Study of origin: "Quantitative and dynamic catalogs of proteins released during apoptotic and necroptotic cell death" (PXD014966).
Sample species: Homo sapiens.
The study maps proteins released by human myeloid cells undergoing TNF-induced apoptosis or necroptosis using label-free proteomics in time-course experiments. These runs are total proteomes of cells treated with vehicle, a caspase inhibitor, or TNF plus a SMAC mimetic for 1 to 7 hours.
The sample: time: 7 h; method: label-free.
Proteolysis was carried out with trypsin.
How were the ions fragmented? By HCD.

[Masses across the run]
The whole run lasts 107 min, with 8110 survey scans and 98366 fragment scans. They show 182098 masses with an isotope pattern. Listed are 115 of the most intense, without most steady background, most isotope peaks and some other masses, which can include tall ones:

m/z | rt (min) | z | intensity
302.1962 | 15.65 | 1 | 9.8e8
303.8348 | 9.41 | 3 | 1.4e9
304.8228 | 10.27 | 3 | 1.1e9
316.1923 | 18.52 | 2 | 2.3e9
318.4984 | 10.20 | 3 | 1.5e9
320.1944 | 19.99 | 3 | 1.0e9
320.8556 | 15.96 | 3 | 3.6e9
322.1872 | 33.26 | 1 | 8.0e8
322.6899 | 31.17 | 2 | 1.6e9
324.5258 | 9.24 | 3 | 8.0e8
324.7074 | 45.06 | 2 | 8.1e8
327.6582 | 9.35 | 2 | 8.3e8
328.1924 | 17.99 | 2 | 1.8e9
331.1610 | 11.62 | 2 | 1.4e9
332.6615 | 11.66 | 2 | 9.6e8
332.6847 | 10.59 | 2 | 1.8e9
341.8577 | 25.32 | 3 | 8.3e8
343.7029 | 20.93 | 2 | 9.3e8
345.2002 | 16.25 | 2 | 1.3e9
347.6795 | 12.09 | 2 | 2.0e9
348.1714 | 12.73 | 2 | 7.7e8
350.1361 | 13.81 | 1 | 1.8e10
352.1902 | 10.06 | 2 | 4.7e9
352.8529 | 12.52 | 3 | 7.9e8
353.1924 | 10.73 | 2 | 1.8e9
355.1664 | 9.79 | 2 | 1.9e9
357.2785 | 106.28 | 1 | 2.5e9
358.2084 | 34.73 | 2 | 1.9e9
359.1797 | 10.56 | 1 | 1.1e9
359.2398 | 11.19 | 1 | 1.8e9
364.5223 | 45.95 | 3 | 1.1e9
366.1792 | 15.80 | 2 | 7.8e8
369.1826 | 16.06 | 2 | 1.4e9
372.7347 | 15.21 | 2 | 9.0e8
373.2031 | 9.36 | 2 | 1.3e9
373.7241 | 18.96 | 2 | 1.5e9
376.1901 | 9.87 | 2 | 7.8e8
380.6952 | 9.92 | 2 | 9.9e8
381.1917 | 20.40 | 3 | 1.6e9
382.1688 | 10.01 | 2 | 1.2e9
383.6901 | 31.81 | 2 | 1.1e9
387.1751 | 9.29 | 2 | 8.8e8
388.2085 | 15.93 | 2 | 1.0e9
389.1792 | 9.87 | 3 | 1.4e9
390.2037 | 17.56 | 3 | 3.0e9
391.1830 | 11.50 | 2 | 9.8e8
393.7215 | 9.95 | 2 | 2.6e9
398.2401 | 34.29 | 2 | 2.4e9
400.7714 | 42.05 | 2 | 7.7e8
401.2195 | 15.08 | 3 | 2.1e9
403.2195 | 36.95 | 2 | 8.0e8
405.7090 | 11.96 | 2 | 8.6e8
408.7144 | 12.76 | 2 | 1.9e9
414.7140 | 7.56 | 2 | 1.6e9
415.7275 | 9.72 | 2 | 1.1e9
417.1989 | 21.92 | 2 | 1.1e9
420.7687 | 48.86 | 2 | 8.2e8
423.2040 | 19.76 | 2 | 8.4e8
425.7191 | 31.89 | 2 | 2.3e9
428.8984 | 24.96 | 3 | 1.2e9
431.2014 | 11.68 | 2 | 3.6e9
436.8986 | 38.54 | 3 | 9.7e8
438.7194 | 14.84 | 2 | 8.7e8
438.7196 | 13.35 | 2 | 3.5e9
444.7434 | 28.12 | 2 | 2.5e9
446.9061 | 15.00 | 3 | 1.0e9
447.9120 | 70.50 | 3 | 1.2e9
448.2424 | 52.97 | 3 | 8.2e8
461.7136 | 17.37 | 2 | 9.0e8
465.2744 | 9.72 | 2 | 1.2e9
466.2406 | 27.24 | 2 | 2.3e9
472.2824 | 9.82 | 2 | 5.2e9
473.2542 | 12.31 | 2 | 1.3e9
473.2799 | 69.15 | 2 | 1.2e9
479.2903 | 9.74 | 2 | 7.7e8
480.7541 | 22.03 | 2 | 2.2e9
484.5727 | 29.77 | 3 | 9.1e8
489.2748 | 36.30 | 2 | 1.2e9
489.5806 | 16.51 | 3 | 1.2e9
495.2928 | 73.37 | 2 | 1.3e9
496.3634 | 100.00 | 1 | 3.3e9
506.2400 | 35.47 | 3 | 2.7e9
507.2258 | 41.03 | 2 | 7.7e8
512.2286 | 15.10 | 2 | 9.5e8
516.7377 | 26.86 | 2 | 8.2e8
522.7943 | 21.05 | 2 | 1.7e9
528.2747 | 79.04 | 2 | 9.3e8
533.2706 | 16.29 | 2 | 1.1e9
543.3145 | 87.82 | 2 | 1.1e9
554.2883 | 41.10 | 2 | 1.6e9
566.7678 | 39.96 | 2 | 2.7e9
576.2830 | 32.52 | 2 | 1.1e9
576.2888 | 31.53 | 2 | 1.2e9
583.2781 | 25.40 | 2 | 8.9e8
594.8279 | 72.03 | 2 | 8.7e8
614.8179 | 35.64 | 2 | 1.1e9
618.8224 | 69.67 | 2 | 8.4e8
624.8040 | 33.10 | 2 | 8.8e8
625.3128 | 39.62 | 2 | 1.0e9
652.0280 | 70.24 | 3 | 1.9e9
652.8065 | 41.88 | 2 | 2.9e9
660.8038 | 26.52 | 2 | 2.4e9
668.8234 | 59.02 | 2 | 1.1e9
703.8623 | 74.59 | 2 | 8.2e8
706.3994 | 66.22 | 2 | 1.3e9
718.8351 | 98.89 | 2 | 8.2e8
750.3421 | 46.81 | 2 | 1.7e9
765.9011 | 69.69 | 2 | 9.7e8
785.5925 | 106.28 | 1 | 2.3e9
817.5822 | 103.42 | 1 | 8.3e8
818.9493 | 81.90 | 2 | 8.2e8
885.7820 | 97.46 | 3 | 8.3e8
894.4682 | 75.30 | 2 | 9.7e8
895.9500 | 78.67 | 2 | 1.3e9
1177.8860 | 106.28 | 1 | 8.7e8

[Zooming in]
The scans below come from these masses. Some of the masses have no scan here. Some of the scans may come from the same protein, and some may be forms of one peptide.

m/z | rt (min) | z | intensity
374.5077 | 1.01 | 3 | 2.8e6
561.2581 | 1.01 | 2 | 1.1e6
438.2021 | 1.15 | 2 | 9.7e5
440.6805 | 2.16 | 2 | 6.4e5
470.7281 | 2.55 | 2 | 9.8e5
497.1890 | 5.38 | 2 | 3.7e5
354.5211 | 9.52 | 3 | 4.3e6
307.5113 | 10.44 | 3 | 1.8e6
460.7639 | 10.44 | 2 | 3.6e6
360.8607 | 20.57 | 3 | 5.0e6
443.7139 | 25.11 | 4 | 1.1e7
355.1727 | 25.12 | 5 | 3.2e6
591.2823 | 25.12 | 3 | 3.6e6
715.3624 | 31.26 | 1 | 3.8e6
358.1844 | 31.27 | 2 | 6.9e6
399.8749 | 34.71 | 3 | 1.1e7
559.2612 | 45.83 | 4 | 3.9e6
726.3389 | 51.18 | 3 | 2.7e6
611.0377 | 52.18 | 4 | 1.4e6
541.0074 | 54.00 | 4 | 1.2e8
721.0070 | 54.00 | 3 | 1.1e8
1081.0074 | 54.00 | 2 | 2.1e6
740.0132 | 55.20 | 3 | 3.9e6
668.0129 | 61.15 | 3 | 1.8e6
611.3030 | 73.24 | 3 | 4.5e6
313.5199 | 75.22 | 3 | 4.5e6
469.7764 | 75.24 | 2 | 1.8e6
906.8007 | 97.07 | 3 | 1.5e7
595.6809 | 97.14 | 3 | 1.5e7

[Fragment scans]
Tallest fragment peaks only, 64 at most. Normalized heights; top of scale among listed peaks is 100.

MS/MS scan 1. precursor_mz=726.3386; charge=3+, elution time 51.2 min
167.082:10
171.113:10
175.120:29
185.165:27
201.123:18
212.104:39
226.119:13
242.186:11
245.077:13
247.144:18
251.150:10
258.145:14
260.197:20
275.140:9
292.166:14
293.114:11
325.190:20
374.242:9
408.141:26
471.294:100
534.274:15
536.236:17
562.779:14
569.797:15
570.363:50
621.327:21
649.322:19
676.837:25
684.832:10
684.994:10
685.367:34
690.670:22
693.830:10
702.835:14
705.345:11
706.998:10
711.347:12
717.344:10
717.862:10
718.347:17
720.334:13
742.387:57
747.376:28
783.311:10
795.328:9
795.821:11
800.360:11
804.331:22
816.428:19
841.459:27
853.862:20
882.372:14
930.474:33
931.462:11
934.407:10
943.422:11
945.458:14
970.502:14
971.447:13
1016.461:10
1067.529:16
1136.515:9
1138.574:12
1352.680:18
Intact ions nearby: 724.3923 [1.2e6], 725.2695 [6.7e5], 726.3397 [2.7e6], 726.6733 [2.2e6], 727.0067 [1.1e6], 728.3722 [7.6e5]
Peptide: KYEDIC(+57.02)P(+15.99)STHNMDVPNIK 0.80 or KYEDIC(+57.02)PSTHNM(+15.99)DVPNIK 0.15
Protein: Eukaryotic translation initiation factor 5A-1 (EIF5A, P63241) (or a close relative)
Identified fragments, assuming the first: 242.19 y2-H2O; 260.20 y2; 275.14 b2-NH3; 292.17 b2; 325.19 internal-PNI; 374.24 y3; 408.14 internal-YED; 471.29 y4; 534.27 y9²⁺; 536.24 b4; 570.36 y5; 621.33 a5; 649.32 b5; 684.83 y12²⁺; 720.33 parent-H2O³⁺; 795.33 b13-H2O²⁺; 795.82 b13-NH3²⁺; 804.33 b13²⁺; 816.43 y7; 853.86 b14²⁺; 930.47 y8; 943.42 y16²⁺; 1067.53 y9

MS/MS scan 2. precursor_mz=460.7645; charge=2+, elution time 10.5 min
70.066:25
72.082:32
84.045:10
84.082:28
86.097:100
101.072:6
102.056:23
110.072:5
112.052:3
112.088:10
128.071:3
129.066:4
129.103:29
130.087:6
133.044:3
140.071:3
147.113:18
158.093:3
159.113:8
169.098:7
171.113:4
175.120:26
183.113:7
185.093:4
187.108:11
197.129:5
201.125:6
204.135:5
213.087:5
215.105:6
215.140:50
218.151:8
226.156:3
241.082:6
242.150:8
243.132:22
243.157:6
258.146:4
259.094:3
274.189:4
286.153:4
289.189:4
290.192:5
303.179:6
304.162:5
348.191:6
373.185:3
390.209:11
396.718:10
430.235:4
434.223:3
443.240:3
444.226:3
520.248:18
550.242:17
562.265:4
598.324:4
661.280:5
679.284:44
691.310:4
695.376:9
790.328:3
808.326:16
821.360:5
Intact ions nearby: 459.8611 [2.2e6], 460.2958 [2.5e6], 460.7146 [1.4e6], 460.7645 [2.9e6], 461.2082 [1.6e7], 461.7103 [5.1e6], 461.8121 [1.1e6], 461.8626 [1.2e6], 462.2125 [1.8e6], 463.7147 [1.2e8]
Peptide: KPPPAPEGK 0.90
Protein: La-related protein 1 (LARP1, Q6PKG0)
Identified fragments: 70.07 immonium P; 84.05 immonium E-H2O; 84.08 immonium K-NH3; 102.06 immonium E; 129.10 y1-H2O; 130.09 y1-NH3; 147.11 y1; 187.11 y2-NH3; 204.14 y2; 226.16 b2; 348.19 y7²⁺; 396.72 y8²⁺; 430.24 y4; 598.32 y6; 695.38 y7

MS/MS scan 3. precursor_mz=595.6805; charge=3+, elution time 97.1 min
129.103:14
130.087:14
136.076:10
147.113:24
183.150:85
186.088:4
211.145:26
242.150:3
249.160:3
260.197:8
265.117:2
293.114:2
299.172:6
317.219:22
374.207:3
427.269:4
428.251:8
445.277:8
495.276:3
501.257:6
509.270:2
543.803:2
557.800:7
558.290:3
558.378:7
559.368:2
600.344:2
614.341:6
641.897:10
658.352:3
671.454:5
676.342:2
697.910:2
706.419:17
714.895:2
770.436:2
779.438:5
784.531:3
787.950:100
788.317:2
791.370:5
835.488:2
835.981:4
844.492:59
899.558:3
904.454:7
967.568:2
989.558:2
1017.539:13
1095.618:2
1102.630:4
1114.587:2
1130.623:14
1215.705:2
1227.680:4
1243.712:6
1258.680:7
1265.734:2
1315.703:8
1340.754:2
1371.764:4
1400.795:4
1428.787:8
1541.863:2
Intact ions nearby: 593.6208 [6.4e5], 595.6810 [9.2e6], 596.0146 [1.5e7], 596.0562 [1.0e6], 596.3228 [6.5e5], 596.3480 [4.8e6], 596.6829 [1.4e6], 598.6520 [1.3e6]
Peptide: PLYENLRDILLQGLK 0.99
Protein: Serine/threonine-protein kinase VRK1 (VRK1, Q99986)
Identified fragments: 129.10 y1-H2O; 130.09 y1-NH3; 136.08 immonium Y; 147.11 y1; 183.15 a2; 186.09 internal-QG; 211.15 b2; 242.15 internal-LQ; 260.20 y2; 265.12 internal-YE-CO; 293.11 internal-YE; 299.17 internal-LQG; 317.22 y3; 374.21 b3; 427.27 y4-H2O; 428.25 y4-NH3; 445.28 y4; 501.26 b8²⁺; 557.80 b9²⁺; 614.34 b10²⁺; 641.90 y11²⁺; 697.91 y12-NH3²⁺; 706.42 y12²⁺; 779.44 y13-NH3²⁺; 784.53 y7; 787.95 y13²⁺; 835.49 y14-H2O²⁺; 835.98 y14-NH3²⁺; 844.49 y14²⁺; 899.56 y8; 1114.59 b9; 1227.68 b10; 1340.75 b11

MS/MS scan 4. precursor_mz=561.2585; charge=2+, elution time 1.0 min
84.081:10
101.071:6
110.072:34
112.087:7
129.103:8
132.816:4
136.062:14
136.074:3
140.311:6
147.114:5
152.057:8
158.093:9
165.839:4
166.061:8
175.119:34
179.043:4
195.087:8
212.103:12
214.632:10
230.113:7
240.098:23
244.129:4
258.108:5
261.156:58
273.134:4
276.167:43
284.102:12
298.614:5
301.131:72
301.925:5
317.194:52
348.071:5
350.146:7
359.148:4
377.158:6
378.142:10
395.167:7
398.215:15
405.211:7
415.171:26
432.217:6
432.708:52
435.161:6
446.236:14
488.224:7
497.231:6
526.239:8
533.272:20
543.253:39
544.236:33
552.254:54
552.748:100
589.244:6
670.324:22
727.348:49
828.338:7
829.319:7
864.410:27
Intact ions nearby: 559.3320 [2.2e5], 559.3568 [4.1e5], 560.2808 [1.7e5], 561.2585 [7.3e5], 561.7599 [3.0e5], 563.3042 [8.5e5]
Peptide: QEHGHQETR 0.99
Protein: Pre-mRNA-splicing factor CWC22 homolog (CWC22, Q9HCG8)
Identified fragments: 101.07 a1; 110.07 immonium H; 112.09 immonium R-NH3; 158.09 y1-NH3; 175.12 y1; 195.09 internal-HG; 230.11 a2; 240.10 b2-H2O; 258.11 b2; 276.17 y2; 377.16 b3-H2O; 378.14 b3-NH3; 395.17 b3; 405.21 y3; 415.17 b7-NH3²⁺; 432.71 y7²⁺; 435.16 b4-NH3; 488.22 y8-H2O²⁺; 497.23 y8²⁺; 533.27 y4; 552.25 parent-H2O²⁺; 552.75 parent-NH3²⁺; 589.24 b5; 670.32 y5; 727.35 y6; 828.34 b7-H2O; 829.32 b7-NH3; 864.41 y7

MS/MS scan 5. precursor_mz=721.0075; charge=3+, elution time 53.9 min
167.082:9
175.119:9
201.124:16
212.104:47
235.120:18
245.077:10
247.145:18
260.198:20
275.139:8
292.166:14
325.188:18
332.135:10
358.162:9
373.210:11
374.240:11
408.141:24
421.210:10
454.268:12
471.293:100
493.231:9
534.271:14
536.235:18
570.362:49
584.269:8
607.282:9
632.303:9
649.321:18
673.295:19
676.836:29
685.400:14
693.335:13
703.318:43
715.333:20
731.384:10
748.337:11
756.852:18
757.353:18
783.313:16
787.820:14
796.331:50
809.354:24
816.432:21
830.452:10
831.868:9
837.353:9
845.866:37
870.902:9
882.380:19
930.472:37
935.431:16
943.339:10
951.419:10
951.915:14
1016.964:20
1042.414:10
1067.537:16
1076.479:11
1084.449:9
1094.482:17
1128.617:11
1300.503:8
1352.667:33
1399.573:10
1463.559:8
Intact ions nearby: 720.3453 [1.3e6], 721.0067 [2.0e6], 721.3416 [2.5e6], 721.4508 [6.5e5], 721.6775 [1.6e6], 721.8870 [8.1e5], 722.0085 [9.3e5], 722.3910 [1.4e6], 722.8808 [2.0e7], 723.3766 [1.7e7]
Peptide: KYEDIC(+57.02)PSTHNMDVPNIK 0.99
Protein: Eukaryotic translation initiation factor 5A-1 (EIF5A, P63241) (or a close relative)
Identified fragments: 212.10 internal-PN; 245.08 internal-ED; 260.20 y2; 275.14 b2-NH3; 292.17 b2; 325.19 internal-PNI; 358.16 internal-EDI; 374.24 y3; 408.14 internal-YED; 421.21 b3; 454.27 y4-NH3; 471.29 y4; 534.27 y9²⁺; 536.24 b4; 570.36 y5; 649.32 b5; 673.30 b11²⁺; 676.84 y12²⁺; 715.33 parent-NH3³⁺; 748.34 y13-NH3²⁺; 756.85 y13²⁺; 757.35 y13²⁺ isotope; 787.82 b13-NH3²⁺; 796.33 b13²⁺; 809.35 b6; 816.43 y7; 837.35 b14-NH3²⁺; 845.87 b14²⁺; 870.90 y15²⁺; 930.47 y8; 935.43 y16²⁺; 951.42 b16²⁺; 951.92 b16²⁺ isotope; 1016.96 y17²⁺; 1067.54 y9; 1076.48 b9-H2O; 1094.48 b9; 1352.67 y12

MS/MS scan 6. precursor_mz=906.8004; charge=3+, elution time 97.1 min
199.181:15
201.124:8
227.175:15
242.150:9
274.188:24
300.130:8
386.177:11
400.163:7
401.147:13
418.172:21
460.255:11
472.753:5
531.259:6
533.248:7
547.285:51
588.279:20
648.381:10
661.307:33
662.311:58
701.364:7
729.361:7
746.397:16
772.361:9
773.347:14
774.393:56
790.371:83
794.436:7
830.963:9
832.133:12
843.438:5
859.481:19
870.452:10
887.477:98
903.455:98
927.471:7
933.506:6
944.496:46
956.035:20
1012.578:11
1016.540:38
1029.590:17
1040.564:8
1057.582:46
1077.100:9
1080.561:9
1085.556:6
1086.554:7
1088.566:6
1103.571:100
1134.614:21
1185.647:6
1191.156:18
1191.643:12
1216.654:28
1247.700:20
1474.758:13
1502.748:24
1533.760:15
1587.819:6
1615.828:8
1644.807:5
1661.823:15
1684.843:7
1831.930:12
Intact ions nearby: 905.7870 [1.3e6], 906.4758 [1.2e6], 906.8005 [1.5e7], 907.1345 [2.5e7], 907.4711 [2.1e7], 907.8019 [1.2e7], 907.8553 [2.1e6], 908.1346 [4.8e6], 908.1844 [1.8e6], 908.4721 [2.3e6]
Peptide: RNDFQLIGIQD(-18.01)GYLSLLQDSGEVR 0.85
Protein: Eukaryotic translation initiation factor 5A-1 (EIF5A, P63241)
Identified fragments: 199.18 internal-LI-CO; 201.12 internal-LS; 227.18 internal-LI; 242.15 internal-QL; 274.19 y2; 386.18 b3; 460.26 y4; 472.75 b8²⁺; 533.25 b4; 547.29 y5; 661.31 b5; 662.31 y6; 746.40 a6; 772.36 y7-H2O; 773.35 y7-NH3; 774.39 b6; 790.37 y7; 859.48 a7; 870.45 b7-NH3; 887.48 b7; 903.46 y8; 927.47 b8-NH3; 944.50 b8; 1016.54 y9; 1029.59 a9; 1040.56 b9-NH3; 1057.58 b9; 1085.56 y10-H2O; 1086.55 b19²⁺; 1103.57 y10; 1185.65 b10; 1216.65 y11; 1502.75 b13; 1533.76 y14; 1615.83 b14; 1661.82 y15; 1684.84 b15-H2O; 1831.93 y17

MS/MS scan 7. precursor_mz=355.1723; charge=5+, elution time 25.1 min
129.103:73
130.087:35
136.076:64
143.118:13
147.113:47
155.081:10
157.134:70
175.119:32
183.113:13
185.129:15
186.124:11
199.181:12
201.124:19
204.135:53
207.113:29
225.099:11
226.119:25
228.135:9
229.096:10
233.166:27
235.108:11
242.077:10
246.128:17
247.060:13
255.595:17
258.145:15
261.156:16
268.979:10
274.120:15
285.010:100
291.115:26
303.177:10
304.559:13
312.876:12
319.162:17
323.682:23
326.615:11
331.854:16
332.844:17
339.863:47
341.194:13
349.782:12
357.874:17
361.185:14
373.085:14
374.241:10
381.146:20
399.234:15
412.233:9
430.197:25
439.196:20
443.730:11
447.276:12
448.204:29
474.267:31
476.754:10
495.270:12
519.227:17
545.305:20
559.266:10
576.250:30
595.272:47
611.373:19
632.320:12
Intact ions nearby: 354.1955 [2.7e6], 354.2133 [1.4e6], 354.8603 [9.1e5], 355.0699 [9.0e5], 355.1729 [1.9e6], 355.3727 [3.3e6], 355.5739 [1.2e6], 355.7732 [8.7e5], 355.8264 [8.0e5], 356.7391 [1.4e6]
Peptide: ALLNNSHYYHM(+15.99)AHGK 0.99
Protein: Dihydrolipoyl dehydrogenase, mitochondrial (DLD, P09622)
Identified fragments: 129.10 y1-H2O; 130.09 y1-NH3; 136.08 immonium Y; 147.11 y1; 157.13 a2; 185.13 b2; 186.12 y2-H2O; 204.14 y2; 341.19 y3; 412.23 y4; 430.20 y7²⁺; 495.27 y5-CH4SO; 559.27 y5

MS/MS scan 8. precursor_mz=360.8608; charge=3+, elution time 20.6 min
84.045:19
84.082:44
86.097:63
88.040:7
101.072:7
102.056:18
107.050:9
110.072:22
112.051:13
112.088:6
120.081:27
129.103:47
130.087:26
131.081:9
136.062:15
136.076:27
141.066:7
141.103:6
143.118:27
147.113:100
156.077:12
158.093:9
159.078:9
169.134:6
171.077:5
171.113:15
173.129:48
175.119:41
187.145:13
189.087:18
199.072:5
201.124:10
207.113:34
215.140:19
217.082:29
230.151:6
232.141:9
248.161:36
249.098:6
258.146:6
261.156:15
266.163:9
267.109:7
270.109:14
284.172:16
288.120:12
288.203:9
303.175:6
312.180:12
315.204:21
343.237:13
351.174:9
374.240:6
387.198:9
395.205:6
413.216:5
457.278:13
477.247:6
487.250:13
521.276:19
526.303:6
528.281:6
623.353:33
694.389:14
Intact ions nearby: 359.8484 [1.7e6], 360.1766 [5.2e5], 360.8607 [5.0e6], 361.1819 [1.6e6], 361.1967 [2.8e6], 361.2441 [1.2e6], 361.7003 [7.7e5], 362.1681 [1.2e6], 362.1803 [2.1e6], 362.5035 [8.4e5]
Peptide: VASEAPLEHK 0.99
Protein: Serine/threonine-protein kinase Nek9 (NEK9, Q8TD19)
Identified fragments: 84.05 immonium E-H2O; 84.08 immonium K-NH3; 86.10 immonium L/I; 102.06 immonium E; 110.07 immonium H; 129.10 y1-H2O; 130.09 y1-NH3; 143.12 a2; 147.11 y1; 171.11 b2; 207.11 y3²⁺; 230.15 a3; 258.15 b3; 266.16 y2-H2O; 270.11 internal-ASE-H2O; 284.17 y2; 288.12 internal-ASE; 303.18 y5-H2O²⁺; 312.18 y5²⁺; 395.21 y3-H2O; 413.22 y3; 477.25 internal-PLEH; 526.30 y4; 623.35 y5; 694.39 y6

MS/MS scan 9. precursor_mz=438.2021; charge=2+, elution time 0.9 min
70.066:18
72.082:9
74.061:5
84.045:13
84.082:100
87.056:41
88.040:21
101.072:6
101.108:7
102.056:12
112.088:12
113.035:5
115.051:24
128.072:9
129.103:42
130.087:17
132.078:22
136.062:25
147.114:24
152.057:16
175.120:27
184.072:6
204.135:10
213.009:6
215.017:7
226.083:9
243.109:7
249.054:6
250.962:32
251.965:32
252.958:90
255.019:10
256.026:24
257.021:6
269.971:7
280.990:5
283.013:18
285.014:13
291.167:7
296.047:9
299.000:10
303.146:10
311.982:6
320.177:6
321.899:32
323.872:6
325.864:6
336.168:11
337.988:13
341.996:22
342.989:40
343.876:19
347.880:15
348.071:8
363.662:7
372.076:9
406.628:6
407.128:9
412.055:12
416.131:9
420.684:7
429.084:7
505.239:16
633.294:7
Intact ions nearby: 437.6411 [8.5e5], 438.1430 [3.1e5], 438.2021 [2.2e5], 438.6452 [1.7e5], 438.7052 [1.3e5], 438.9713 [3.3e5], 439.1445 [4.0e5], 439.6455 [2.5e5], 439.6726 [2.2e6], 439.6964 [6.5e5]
Peptide: NQQTNDR 0.85
Protein: Pre-mRNA-splicing factor CWC22 homolog (CWC22, Q9HCG8)
Identified fragments: 74.06 immonium T; 84.05 immonium Q-NH3; 87.06 a1; 88.04 immonium D; 101.07 immonium Q; 112.09 immonium R-NH3; 175.12 y1; 226.08 b2-NH3; 243.11 b2; 505.24 y4; 633.29 y5

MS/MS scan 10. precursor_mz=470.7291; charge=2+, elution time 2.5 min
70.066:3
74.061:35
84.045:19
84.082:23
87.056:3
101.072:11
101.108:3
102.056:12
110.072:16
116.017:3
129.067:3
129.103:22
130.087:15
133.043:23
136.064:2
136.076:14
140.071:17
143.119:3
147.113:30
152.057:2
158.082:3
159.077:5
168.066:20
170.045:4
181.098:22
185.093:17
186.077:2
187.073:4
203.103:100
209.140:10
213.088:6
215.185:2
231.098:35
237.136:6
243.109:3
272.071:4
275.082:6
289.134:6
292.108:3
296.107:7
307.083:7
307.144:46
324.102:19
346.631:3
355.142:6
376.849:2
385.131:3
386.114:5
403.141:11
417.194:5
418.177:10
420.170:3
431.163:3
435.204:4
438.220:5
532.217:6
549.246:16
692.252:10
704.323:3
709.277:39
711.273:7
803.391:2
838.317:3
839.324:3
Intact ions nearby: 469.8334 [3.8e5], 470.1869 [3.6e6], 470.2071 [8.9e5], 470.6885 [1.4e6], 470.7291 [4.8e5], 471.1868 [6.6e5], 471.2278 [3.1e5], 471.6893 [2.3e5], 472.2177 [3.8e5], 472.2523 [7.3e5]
Peptide: HVEQNGEK 0.90
Protein: Sorting nexin-27 (SNX27, Q96L92)
Identified fragments: 84.05 immonium E-H2O; 84.08 immonium K-NH3; 87.06 immonium N; 101.07 immonium Q; 101.11 immonium K; 102.06 immonium E; 110.07 immonium H; 129.10 y1-H2O; 130.09 y1-NH3; 147.11 y1; 209.14 a2; 237.14 b2; 704.32 y6; 803.39 y7
Likely also present: TEC(+57.02)NQC(+57.02)K, 2+, precursor 470.19. Ions: 231.10 b2; 307.14 y2; 435.20 y3; 549.25 y4; 709.28 y5; 838.32 y6

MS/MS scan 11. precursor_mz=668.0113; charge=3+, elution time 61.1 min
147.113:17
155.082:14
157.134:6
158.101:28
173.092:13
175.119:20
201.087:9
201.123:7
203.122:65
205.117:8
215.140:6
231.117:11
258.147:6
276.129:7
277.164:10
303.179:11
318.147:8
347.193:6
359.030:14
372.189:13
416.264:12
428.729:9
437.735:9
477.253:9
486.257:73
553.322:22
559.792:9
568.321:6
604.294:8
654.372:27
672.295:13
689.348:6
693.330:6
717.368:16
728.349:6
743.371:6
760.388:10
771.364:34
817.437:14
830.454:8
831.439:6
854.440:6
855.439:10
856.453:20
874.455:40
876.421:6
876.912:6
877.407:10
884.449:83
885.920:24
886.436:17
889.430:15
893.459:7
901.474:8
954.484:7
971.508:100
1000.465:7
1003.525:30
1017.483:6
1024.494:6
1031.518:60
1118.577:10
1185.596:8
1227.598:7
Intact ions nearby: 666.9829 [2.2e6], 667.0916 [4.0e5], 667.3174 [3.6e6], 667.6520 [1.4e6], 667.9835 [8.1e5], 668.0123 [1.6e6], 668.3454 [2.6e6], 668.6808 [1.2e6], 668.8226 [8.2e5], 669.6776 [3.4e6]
Peptide: AEAERDVLFPGYTHLQR 0.99
Protein: Argininosuccinate lyase (ASL, P04424)
Identified fragments: 155.08 internal-PG; 173.09 a2; 175.12 y1; 201.09 b2; 277.16 y4²⁺; 303.18 y2; 318.15 internal-PGY; 416.26 y3; 428.73 y7-H2O²⁺; 437.74 y7²⁺; 477.25 y8-H2O²⁺; 486.26 y8²⁺; 553.32 y4; 559.79 y9²⁺; 654.37 y5; 672.30 b6; 743.37 a7; 771.36 b7; 817.44 y6; 856.45 y7-H2O; 874.46 y7; 884.45 b8; 901.47 y15²⁺; 954.48 y8-NH3; 971.51 y8; 1003.53 a9; 1031.52 b9; 1118.58 y9; 1185.60 b11

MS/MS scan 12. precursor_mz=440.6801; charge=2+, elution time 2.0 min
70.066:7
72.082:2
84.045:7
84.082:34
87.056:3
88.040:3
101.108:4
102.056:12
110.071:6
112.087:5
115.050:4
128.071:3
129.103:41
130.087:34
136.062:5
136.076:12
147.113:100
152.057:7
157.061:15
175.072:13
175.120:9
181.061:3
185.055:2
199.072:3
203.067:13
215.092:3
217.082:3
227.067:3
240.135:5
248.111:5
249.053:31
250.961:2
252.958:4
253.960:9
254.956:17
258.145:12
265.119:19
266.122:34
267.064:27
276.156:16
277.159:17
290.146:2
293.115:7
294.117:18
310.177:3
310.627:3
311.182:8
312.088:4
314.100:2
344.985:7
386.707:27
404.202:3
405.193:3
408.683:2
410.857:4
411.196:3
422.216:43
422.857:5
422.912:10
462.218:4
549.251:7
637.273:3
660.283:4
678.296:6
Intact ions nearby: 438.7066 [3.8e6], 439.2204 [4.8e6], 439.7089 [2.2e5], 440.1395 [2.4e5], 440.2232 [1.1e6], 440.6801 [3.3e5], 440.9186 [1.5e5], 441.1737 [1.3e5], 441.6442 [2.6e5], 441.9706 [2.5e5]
Peptide: SDESGEEK 0.99
Protein: La-related protein 1 (LARP1, Q6PKG0)
Identified fragments: 84.05 immonium E-H2O; 84.08 immonium K-NH3; 88.04 immonium D; 101.11 immonium K; 102.06 immonium E; 129.10 y1-H2O; 130.09 y1-NH3; 147.11 y1; 175.07 a2; 185.06 b2-H2O; 203.07 b2; 258.15 y2-H2O; 266.12 y5-H2O²⁺; 276.16 y2; 314.10 b3-H2O; 405.19 y3; 462.22 y4; 549.25 y5; 660.28 y6-H2O; 678.30 y6

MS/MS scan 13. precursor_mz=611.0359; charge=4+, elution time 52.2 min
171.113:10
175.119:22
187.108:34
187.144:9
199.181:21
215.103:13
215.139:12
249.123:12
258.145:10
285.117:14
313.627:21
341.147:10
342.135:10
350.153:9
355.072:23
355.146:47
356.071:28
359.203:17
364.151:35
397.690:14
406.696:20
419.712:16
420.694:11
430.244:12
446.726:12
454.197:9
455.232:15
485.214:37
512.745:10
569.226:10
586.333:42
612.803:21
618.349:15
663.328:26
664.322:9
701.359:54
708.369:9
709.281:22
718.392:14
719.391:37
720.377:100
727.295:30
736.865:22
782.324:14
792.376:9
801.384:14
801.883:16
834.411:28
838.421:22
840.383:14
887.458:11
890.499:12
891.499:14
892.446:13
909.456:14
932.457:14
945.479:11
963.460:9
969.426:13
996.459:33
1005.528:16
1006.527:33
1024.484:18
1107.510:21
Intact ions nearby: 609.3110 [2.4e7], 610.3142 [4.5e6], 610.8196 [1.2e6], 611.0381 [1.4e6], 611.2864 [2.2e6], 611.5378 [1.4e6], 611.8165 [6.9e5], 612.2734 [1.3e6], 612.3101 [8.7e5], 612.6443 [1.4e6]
Peptide: RC(+57.02)HDGTIEFTSIDAHN(+0.98)GVAPSR 0.99
Protein: Serine/threonine-protein kinase VRK1 (VRK1, Q99986)
Identified fragments: 171.11 internal-VA; 175.12 y1; 187.14 internal-TI-CO; 215.14 internal-TI; 249.12 internal-FT; 285.12 b4²⁺; 313.63 b5²⁺; 355.15 b6-H2O²⁺; 359.20 y3; 364.15 b6²⁺; 419.71 y8²⁺; 420.69 b7²⁺; 430.24 y4; 454.20 b3; 455.23 y9²⁺; 485.21 b8²⁺; 512.75 y10²⁺; 569.23 b4; 586.33 y6; 612.80 y12²⁺; 663.33 y13²⁺; 701.36 y7; 709.28 b6-H2O; 727.30 b6; 736.87 y14²⁺; 792.38 y15-H2O²⁺; 801.38 y15²⁺; 801.88 y15²⁺ isotope; 838.42 y8; 840.38 b7; 909.46 y9; 969.43 b8; 1024.48 y10

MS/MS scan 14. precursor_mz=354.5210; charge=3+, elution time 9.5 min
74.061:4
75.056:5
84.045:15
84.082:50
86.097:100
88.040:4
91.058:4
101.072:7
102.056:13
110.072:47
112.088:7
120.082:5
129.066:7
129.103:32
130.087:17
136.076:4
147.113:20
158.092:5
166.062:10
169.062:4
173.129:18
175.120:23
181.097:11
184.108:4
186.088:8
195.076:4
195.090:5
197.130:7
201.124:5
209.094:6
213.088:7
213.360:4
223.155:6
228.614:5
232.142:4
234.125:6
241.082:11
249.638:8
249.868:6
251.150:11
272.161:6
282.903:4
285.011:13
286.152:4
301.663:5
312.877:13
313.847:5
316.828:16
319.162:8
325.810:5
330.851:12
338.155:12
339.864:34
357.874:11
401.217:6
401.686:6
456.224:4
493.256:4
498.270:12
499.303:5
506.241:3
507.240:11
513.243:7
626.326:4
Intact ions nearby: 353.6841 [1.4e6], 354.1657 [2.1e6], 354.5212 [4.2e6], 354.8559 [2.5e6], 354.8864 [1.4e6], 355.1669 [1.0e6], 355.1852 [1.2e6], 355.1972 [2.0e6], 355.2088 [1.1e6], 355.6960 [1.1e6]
Peptide: LHGQLGHGDK 0.99
Protein: Serine/threonine-protein kinase Nek9 (NEK9, Q8TD19)
Identified fragments: 74.06 y1²⁺; 84.05 immonium Q-NH3; 84.08 immonium K-NH3; 86.10 immonium L/I; 88.04 immonium D; 101.07 immonium Q; 110.07 immonium H; 129.10 y1-H2O; 130.09 y1-NH3; 147.11 y1; 223.16 a2; 228.61 y4²⁺; 251.15 b2; 316.83 y9³⁺; 319.16 y3; 456.22 y4; 513.24 y5; 626.33 y6

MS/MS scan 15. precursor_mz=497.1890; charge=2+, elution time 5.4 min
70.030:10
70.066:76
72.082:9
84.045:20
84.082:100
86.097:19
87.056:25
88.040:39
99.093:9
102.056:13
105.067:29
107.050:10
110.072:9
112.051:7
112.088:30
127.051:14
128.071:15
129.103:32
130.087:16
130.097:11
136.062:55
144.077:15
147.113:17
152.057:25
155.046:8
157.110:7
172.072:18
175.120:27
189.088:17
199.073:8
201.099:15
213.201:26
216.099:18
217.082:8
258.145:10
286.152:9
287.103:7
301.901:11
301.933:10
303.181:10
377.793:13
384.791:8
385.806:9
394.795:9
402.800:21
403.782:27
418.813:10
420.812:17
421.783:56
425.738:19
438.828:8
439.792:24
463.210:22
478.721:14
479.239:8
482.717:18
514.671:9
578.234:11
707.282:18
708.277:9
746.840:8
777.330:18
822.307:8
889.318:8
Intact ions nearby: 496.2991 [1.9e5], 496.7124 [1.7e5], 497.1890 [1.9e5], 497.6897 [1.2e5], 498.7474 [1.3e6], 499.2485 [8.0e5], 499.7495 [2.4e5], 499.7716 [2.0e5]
Peptide: NGDEDC(+57.02)QR 0.90
Protein: La-related protein 1 (LARP1, Q6PKG0)
Identified fragments: 84.05 immonium E-H2O; 87.06 a1; 88.04 immonium D; 102.06 immonium E; 112.09 immonium R-NH3; 144.08 a2; 155.05 b2-NH3; 157.11 y1-H2O; 172.07 b2; 175.12 y1; 286.15 y2-NH3; 287.10 b3; 303.18 y2; 463.21 y3; 578.23 y4; 707.28 y5; 822.31 y6

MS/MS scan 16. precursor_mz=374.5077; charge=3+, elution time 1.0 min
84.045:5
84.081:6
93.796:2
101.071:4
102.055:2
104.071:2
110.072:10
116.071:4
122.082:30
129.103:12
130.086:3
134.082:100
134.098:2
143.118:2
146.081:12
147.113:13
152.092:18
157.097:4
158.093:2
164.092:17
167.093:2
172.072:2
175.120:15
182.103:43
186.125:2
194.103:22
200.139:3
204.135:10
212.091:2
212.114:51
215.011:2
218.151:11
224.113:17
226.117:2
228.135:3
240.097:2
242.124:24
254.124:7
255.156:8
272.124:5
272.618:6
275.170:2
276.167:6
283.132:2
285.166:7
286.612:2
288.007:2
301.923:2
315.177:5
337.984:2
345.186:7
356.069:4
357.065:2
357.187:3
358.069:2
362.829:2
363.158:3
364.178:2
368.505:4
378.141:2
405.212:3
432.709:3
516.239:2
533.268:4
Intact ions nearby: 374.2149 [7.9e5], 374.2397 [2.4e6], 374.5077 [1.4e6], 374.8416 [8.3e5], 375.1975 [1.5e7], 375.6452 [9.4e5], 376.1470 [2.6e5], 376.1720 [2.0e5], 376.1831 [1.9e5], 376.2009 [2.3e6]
The same neutral mass as scan 4, in a different charge state and at about the same time. Shared peaks include scan 4's y1, y2, y3, y4 and y7²⁺.
Peptide: QEHGHQETR 0.90
Protein: Pre-mRNA-splicing factor CWC22 homolog (CWC22, Q9HCG8)
Identified fragments: 84.05 immonium E-H2O; 101.07 a1; 102.06 immonium E; 110.07 immonium H; 158.09 y1-NH3; 175.12 y1; 194.10 y3-H2O²⁺; 240.10 b2-H2O; 276.17 y2; 286.61 b5-NH3²⁺; 364.18 y6²⁺; 368.51 parent-H2O³⁺; 378.14 b3-NH3; 405.21 y3; 432.71 y7²⁺; 516.24 y4-NH3; 533.27 y4

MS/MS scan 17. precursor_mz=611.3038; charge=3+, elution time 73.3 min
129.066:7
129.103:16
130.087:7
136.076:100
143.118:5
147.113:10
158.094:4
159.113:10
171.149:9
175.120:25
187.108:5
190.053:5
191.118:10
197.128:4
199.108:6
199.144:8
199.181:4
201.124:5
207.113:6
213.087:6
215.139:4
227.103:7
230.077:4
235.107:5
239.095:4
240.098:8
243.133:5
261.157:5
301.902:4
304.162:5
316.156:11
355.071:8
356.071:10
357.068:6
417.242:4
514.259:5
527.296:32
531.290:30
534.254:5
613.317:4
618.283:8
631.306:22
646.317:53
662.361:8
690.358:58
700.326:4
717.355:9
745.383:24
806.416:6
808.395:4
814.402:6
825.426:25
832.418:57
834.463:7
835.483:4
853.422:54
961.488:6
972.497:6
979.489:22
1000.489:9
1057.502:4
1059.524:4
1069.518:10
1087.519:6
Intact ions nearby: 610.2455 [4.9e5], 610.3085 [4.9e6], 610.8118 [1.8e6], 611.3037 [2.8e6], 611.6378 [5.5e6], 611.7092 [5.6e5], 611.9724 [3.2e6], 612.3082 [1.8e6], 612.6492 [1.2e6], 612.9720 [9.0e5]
Peptide: RQIEYYFSVDNLER 0.99
Protein: La-related protein 1 (LARP1, Q6PKG0)
Identified fragments: 136.08 immonium Y; 158.09 y1-NH3; 159.11 internal-SV-CO; 175.12 y1; 187.11 internal-SV; 191.12 b3-NH3²⁺; 207.11 internal-FS-CO; 215.14 internal-IE-CO; 230.08 internal-DN; 235.11 internal-FS; 243.13 internal-IE; 304.16 y2; 417.24 y3; 514.26 y4-NH3; 527.30 b4; 531.29 y4; 534.25 internal-QIEY; 646.32 y5; 662.36 a5; 690.36 b5; 745.38 y6; 814.40 y7-H2O; 825.43 a6; 832.42 y7; 853.42 b6; 972.50 a7; 979.49 y8; 1000.49 b7; 1059.52 a8; 1069.52 b8-H2O; 1087.52 b8

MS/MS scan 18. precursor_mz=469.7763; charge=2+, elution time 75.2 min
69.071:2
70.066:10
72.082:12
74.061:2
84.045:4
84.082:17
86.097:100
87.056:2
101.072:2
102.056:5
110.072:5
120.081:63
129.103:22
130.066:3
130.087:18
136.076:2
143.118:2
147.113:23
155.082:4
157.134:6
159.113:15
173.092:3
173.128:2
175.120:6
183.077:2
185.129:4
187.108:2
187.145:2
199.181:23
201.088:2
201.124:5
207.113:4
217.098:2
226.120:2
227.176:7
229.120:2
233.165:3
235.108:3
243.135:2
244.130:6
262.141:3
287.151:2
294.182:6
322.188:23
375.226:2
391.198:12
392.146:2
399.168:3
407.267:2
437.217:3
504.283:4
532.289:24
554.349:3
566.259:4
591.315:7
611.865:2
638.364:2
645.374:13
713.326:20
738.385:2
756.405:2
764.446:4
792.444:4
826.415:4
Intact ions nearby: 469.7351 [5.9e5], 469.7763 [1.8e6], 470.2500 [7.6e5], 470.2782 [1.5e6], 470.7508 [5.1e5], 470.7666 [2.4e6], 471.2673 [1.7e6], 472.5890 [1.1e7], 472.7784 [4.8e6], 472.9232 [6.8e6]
Peptide: FRLDIFK 0.75
Protein: La-related protein 1 (LARP1, Q6PKG0), if the peptide is right
Identified fragments: 84.08 immonium K-NH3; 86.10 immonium L/I; 120.08 immonium F; 129.10 y1-H2O; 130.09 y1-NH3; 147.11 y1; 201.12 internal-LD-CO; 229.12 internal-LD; 287.15 b2-NH3; 294.18 y2; 407.27 y3; 504.28 y4-H2O; 532.29 b4; 645.37 b5; 764.45 a6; 792.44 b6
Likely also present: ILFEDFR, 2+, precursor 470.25. Ions: 175.12 y1; 227.18 b2; 322.19 y2; 437.22 y3; 566.26 y4; 713.33 y5; 826.42 y6

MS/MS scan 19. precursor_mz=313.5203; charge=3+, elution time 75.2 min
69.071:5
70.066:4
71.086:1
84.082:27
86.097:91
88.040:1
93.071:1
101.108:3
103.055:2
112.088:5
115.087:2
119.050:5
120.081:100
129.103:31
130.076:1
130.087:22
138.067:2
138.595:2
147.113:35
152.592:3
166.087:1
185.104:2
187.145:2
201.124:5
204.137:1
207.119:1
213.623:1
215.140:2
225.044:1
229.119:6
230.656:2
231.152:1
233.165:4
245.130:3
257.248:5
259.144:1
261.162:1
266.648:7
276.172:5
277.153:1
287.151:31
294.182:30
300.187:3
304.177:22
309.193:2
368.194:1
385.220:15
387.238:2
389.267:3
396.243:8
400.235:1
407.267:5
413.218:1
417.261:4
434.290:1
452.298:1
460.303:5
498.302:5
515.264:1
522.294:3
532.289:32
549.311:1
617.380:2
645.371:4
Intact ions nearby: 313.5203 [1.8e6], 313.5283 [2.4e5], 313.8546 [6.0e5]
Peptide: FRLDIFK 0.99
Protein: La-related protein 1 (LARP1, Q6PKG0)
Identified fragments: 84.08 immonium K-NH3; 86.10 immonium L/I; 88.04 immonium D; 101.11 immonium K; 112.09 immonium R-NH3; 120.08 immonium F; 129.10 y1-H2O; 130.09 y1-NH3; 147.11 y1; 152.59 b2²⁺; 201.12 internal-LD-CO; 204.14 y3²⁺; 229.12 internal-LD; 233.17 internal-IF-CO; 261.16 internal-IF; 266.65 b4²⁺; 276.17 y2-H2O; 277.15 y2-NH3; 287.15 b2-NH3; 294.18 y2; 304.18 b2; 385.22 internal-RLD; 387.24 y6-H2O²⁺; 389.27 a3; 396.24 y6²⁺; 400.24 b3-NH3; 407.27 y3; 417.26 b3; 498.30 internal-RLDI; 515.26 b4-NH3; 522.29 y4; 532.29 b4; 617.38 a5; 645.37 b5

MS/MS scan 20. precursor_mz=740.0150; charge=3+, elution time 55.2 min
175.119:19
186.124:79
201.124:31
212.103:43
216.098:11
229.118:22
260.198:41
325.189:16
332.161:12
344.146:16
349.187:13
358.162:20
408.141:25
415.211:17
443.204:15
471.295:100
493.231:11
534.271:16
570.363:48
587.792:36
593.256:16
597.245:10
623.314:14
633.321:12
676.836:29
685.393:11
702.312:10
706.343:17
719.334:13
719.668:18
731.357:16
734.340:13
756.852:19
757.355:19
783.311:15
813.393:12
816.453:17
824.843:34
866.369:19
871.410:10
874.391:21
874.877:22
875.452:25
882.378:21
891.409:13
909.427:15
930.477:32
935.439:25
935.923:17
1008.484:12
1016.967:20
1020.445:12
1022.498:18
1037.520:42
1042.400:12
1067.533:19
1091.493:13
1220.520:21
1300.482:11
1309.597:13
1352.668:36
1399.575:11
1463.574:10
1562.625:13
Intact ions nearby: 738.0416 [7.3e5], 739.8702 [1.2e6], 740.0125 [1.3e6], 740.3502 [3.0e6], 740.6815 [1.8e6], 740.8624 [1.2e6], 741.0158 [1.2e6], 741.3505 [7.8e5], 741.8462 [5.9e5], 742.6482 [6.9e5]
Against scan 5, this peptide measures about 57.02 Da heavier. The peaks in common include that scan's y8, y9, y9²⁺, y12, y12²⁺, y13²⁺, y16²⁺ and y17²⁺. Shifted by that mass, divided by the ion's charge: that scan's b2 to 349.19, b4 to 593.26, b5 to 706.34, b6 to 866.37, b13²⁺ to 824.84.
Peptide: (+57.02)-KYEDIC(+57.02)PSTHNMDVPNIK 0.70 or K(+57.02)YEDIC(+57.02)PSTHNMDVPNIK 0.20
Protein: Eukaryotic translation initiation factor 5A-1 (EIF5A, P63241) (or a close relative)
Identified fragments, assuming the first: 186.12 b1; 201.12 internal-DI-CO; 212.10 internal-PN; 229.12 internal-DI; 260.20 y2; 325.19 internal-PNI; 332.16 b2-NH3; 349.19 b2; 358.16 internal-EDI; 408.14 internal-YED; 471.30 y4; 534.27 y9²⁺; 570.36 y5; 593.26 b4; 676.84 y12²⁺; 685.39 y6; 706.34 b5; 734.34 parent-NH3³⁺; 756.85 y13²⁺; 757.36 y13²⁺ isotope; 813.39 y14²⁺; 824.84 b13²⁺; 866.37 b6; 930.48 y8; 935.44 y16²⁺; 1016.97 y17²⁺; 1067.53 y9; 1352.67 y12

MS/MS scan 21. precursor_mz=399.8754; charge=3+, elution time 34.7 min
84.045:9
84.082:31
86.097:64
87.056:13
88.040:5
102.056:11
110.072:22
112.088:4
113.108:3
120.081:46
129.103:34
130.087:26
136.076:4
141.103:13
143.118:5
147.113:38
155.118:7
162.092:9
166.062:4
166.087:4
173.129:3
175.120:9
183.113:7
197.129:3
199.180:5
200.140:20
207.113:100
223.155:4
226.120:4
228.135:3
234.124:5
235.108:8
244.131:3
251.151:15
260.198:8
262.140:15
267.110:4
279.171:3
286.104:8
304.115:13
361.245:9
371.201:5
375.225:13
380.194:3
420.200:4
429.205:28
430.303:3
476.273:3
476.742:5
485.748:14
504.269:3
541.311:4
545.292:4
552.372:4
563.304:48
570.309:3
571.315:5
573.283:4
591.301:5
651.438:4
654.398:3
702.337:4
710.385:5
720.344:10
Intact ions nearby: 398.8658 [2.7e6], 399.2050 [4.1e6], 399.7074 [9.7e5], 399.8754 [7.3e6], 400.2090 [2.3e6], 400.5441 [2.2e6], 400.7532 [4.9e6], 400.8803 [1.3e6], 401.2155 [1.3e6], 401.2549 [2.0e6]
Peptide: NILHESEIDK 0.99
Protein: Pre-mRNA-splicing factor CWC22 homolog (CWC22, Q9HCG8)
Identified fragments: 84.05 immonium E-H2O; 84.08 immonium K-NH3; 86.10 immonium L/I; 87.06 a1; 88.04 immonium D; 102.06 immonium E; 110.07 immonium H; 129.10 y1-H2O; 130.09 y1-NH3; 147.11 y1; 200.14 a2; 228.14 b2; 244.13 y2-H2O; 262.14 y2; 375.23 y3; 380.19 internal-LHE; 420.20 y7-H2O²⁺; 429.21 y7²⁺; 476.74 y8-H2O²⁺; 485.75 y8²⁺; 504.27 y4; 591.30 y5; 702.34 y6-H2O; 720.34 y6

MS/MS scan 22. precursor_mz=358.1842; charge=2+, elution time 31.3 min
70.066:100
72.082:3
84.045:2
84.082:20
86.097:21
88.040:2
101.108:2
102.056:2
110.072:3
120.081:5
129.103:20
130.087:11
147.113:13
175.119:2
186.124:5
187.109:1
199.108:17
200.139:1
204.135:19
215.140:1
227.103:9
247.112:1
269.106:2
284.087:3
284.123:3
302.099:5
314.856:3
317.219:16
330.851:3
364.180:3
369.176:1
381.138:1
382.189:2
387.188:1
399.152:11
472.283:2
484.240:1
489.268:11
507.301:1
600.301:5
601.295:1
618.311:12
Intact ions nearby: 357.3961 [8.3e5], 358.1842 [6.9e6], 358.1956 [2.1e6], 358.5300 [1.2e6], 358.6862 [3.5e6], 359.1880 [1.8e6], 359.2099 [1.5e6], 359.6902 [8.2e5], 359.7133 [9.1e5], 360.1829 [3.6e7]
Peptide: PEGDLGK 0.98
Protein: Eukaryotic translation initiation factor 5A-1 (EIF5A, P63241) (or a close relative)
Identified fragments: 70.07 immonium P; 84.05 immonium E-H2O; 84.08 immonium K-NH3; 86.10 immonium L/I; 88.04 immonium D; 101.11 immonium K; 102.06 immonium E; 129.10 y1-H2O; 130.09 y1-NH3; 147.11 y1; 186.12 y2-H2O; 187.11 y2-NH3; 199.11 a2; 204.14 y2; 227.10 b2; 284.09 internal-EGD-H2O; 284.12 b3; 302.10 internal-EGD; 317.22 y3; 381.14 b4-H2O; 399.15 b4; 489.27 y5; 600.30 y6-H2O; 618.31 y6

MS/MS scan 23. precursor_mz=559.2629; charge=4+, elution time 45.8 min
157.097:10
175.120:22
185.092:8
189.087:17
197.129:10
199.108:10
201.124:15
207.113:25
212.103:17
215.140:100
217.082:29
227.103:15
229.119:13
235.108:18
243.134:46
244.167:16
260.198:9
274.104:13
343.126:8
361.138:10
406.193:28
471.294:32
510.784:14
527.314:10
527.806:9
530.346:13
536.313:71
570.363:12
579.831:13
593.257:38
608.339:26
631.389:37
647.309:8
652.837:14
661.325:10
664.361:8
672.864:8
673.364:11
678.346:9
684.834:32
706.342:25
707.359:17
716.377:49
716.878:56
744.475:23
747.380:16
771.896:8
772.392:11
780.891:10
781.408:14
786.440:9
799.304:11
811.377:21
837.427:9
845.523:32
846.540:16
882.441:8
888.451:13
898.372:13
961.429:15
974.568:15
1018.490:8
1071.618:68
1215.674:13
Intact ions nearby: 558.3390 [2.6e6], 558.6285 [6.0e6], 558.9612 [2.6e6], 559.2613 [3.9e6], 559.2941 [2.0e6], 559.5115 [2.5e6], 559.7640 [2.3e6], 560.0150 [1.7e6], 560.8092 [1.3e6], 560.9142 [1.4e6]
Peptide: (+57.02)-KYEDIC(+57.02)PSTHNM(+15.99)DVPNIK 0.30
Protein: Eukaryotic translation initiation factor 5A-1 (EIF5A, P63241) (or a close relative), if the peptide is right
Identified fragments: 260.20 y2; 471.29 y4; 570.36 y5; 593.26 b4; 652.84 y12-CH4SO²⁺; 678.35 a5; 684.83 y12²⁺; 706.34 b5

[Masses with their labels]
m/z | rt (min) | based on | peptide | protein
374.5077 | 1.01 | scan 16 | QEHGHQETR | CWC22
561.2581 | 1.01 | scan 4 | QEHGHQETR | CWC22
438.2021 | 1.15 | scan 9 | NQQTNDR | CWC22
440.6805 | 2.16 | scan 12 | SDESGEEK | LARP1
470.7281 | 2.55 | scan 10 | HVEQNGEK | SNX27
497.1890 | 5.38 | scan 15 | NGDEDC(+57.02)QR | LARP1
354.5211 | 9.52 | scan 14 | LHGQLGHGDK | NEK9
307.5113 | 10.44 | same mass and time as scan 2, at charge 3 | KPPPAPEGK | LARP1
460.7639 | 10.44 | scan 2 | KPPPAPEGK | LARP1
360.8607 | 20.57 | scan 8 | VASEAPLEHK | NEK9
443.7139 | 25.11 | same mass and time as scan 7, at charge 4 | ALLNNSHYYHM(+15.99)AHGK | DLD
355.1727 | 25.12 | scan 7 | ALLNNSHYYHM(+15.99)AHGK | DLD
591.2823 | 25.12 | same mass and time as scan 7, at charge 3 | ALLNNSHYYHM(+15.99)AHGK | DLD
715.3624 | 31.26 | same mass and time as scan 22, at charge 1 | PEGDLGK | EIF5A (or a close relative)
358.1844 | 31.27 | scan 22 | PEGDLGK | EIF5A (or a close relative)
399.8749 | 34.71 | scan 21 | NILHESEIDK | CWC22
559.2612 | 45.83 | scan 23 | (+57.02)-KYEDIC(+57.02)PSTHNM(+15.99)DVPNIK (only a guess) | EIF5A (or a close relative), if the peptide is right
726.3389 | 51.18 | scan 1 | KYEDIC(+57.02)P(+15.99)STHNMDVPNIK (site uncertain) | EIF5A (or a close relative)
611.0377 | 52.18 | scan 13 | RC(+57.02)HDGTIEFTSIDAHN(+0.98)GVAPSR | VRK1
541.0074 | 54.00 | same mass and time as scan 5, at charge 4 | KYEDIC(+57.02)PSTHNMDVPNIK | EIF5A (or a close relative)
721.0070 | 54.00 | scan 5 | KYEDIC(+57.02)PSTHNMDVPNIK | EIF5A (or a close relative)
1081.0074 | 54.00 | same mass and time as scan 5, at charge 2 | KYEDIC(+57.02)PSTHNMDVPNIK | EIF5A (or a close relative)
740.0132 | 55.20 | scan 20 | (+57.02)-KYEDIC(+57.02)PSTHNMDVPNIK (site uncertain) | EIF5A (or a close relative)
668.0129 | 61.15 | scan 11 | AEAERDVLFPGYTHLQR | ASL
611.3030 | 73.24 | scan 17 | RQIEYYFSVDNLER | LARP1
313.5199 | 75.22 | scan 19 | FRLDIFK | LARP1
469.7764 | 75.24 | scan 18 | FRLDIFK (uncertain) | LARP1, if the peptide is right
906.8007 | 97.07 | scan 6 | RNDFQLIGIQD(-18.01)GYLSLLQDSGEVR | EIF5A
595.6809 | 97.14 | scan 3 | PLYENLRDILLQGLK | VRK1

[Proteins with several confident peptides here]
- Scans 1, 5, 6, 20 and 22: 3 peptides of Eukaryotic translation initiation factor 5A-1 (EIF5A, P63241). These scans cover residues 68-109 and 115-121 of its 154 residues. 2 of the peptides could also come from a close relative. Scan 23 may belong here too.
- Scans 2, 12, 15, 17 and 19: 5 peptides of La-related protein 1 (LARP1, Q6PKG0). These scans cover residues 28-36, 225-240, 409-422 and 966-972 of its 1096 residues. Scan 18 may belong here too.
- Scans 3 and 13: 2 peptides of Serine/threonine-protein kinase VRK1 (VRK1, Q99986). These scans cover residues 219-240 and 315-329 of its 396 residues.
- Scans 4, 9, 16 and 21: 3 peptides of Pre-mRNA-splicing factor CWC22 homolog (CWC22, Q9HCG8). These scans cover residues 321-330, 736-742 and 749-757 of its 908 residues.
- Scans 8 and 14: 2 peptides of Serine/threonine-protein kinase Nek9 (NEK9, Q8TD19). These scans cover residues 402-411 and 853-862 of its 979 residues.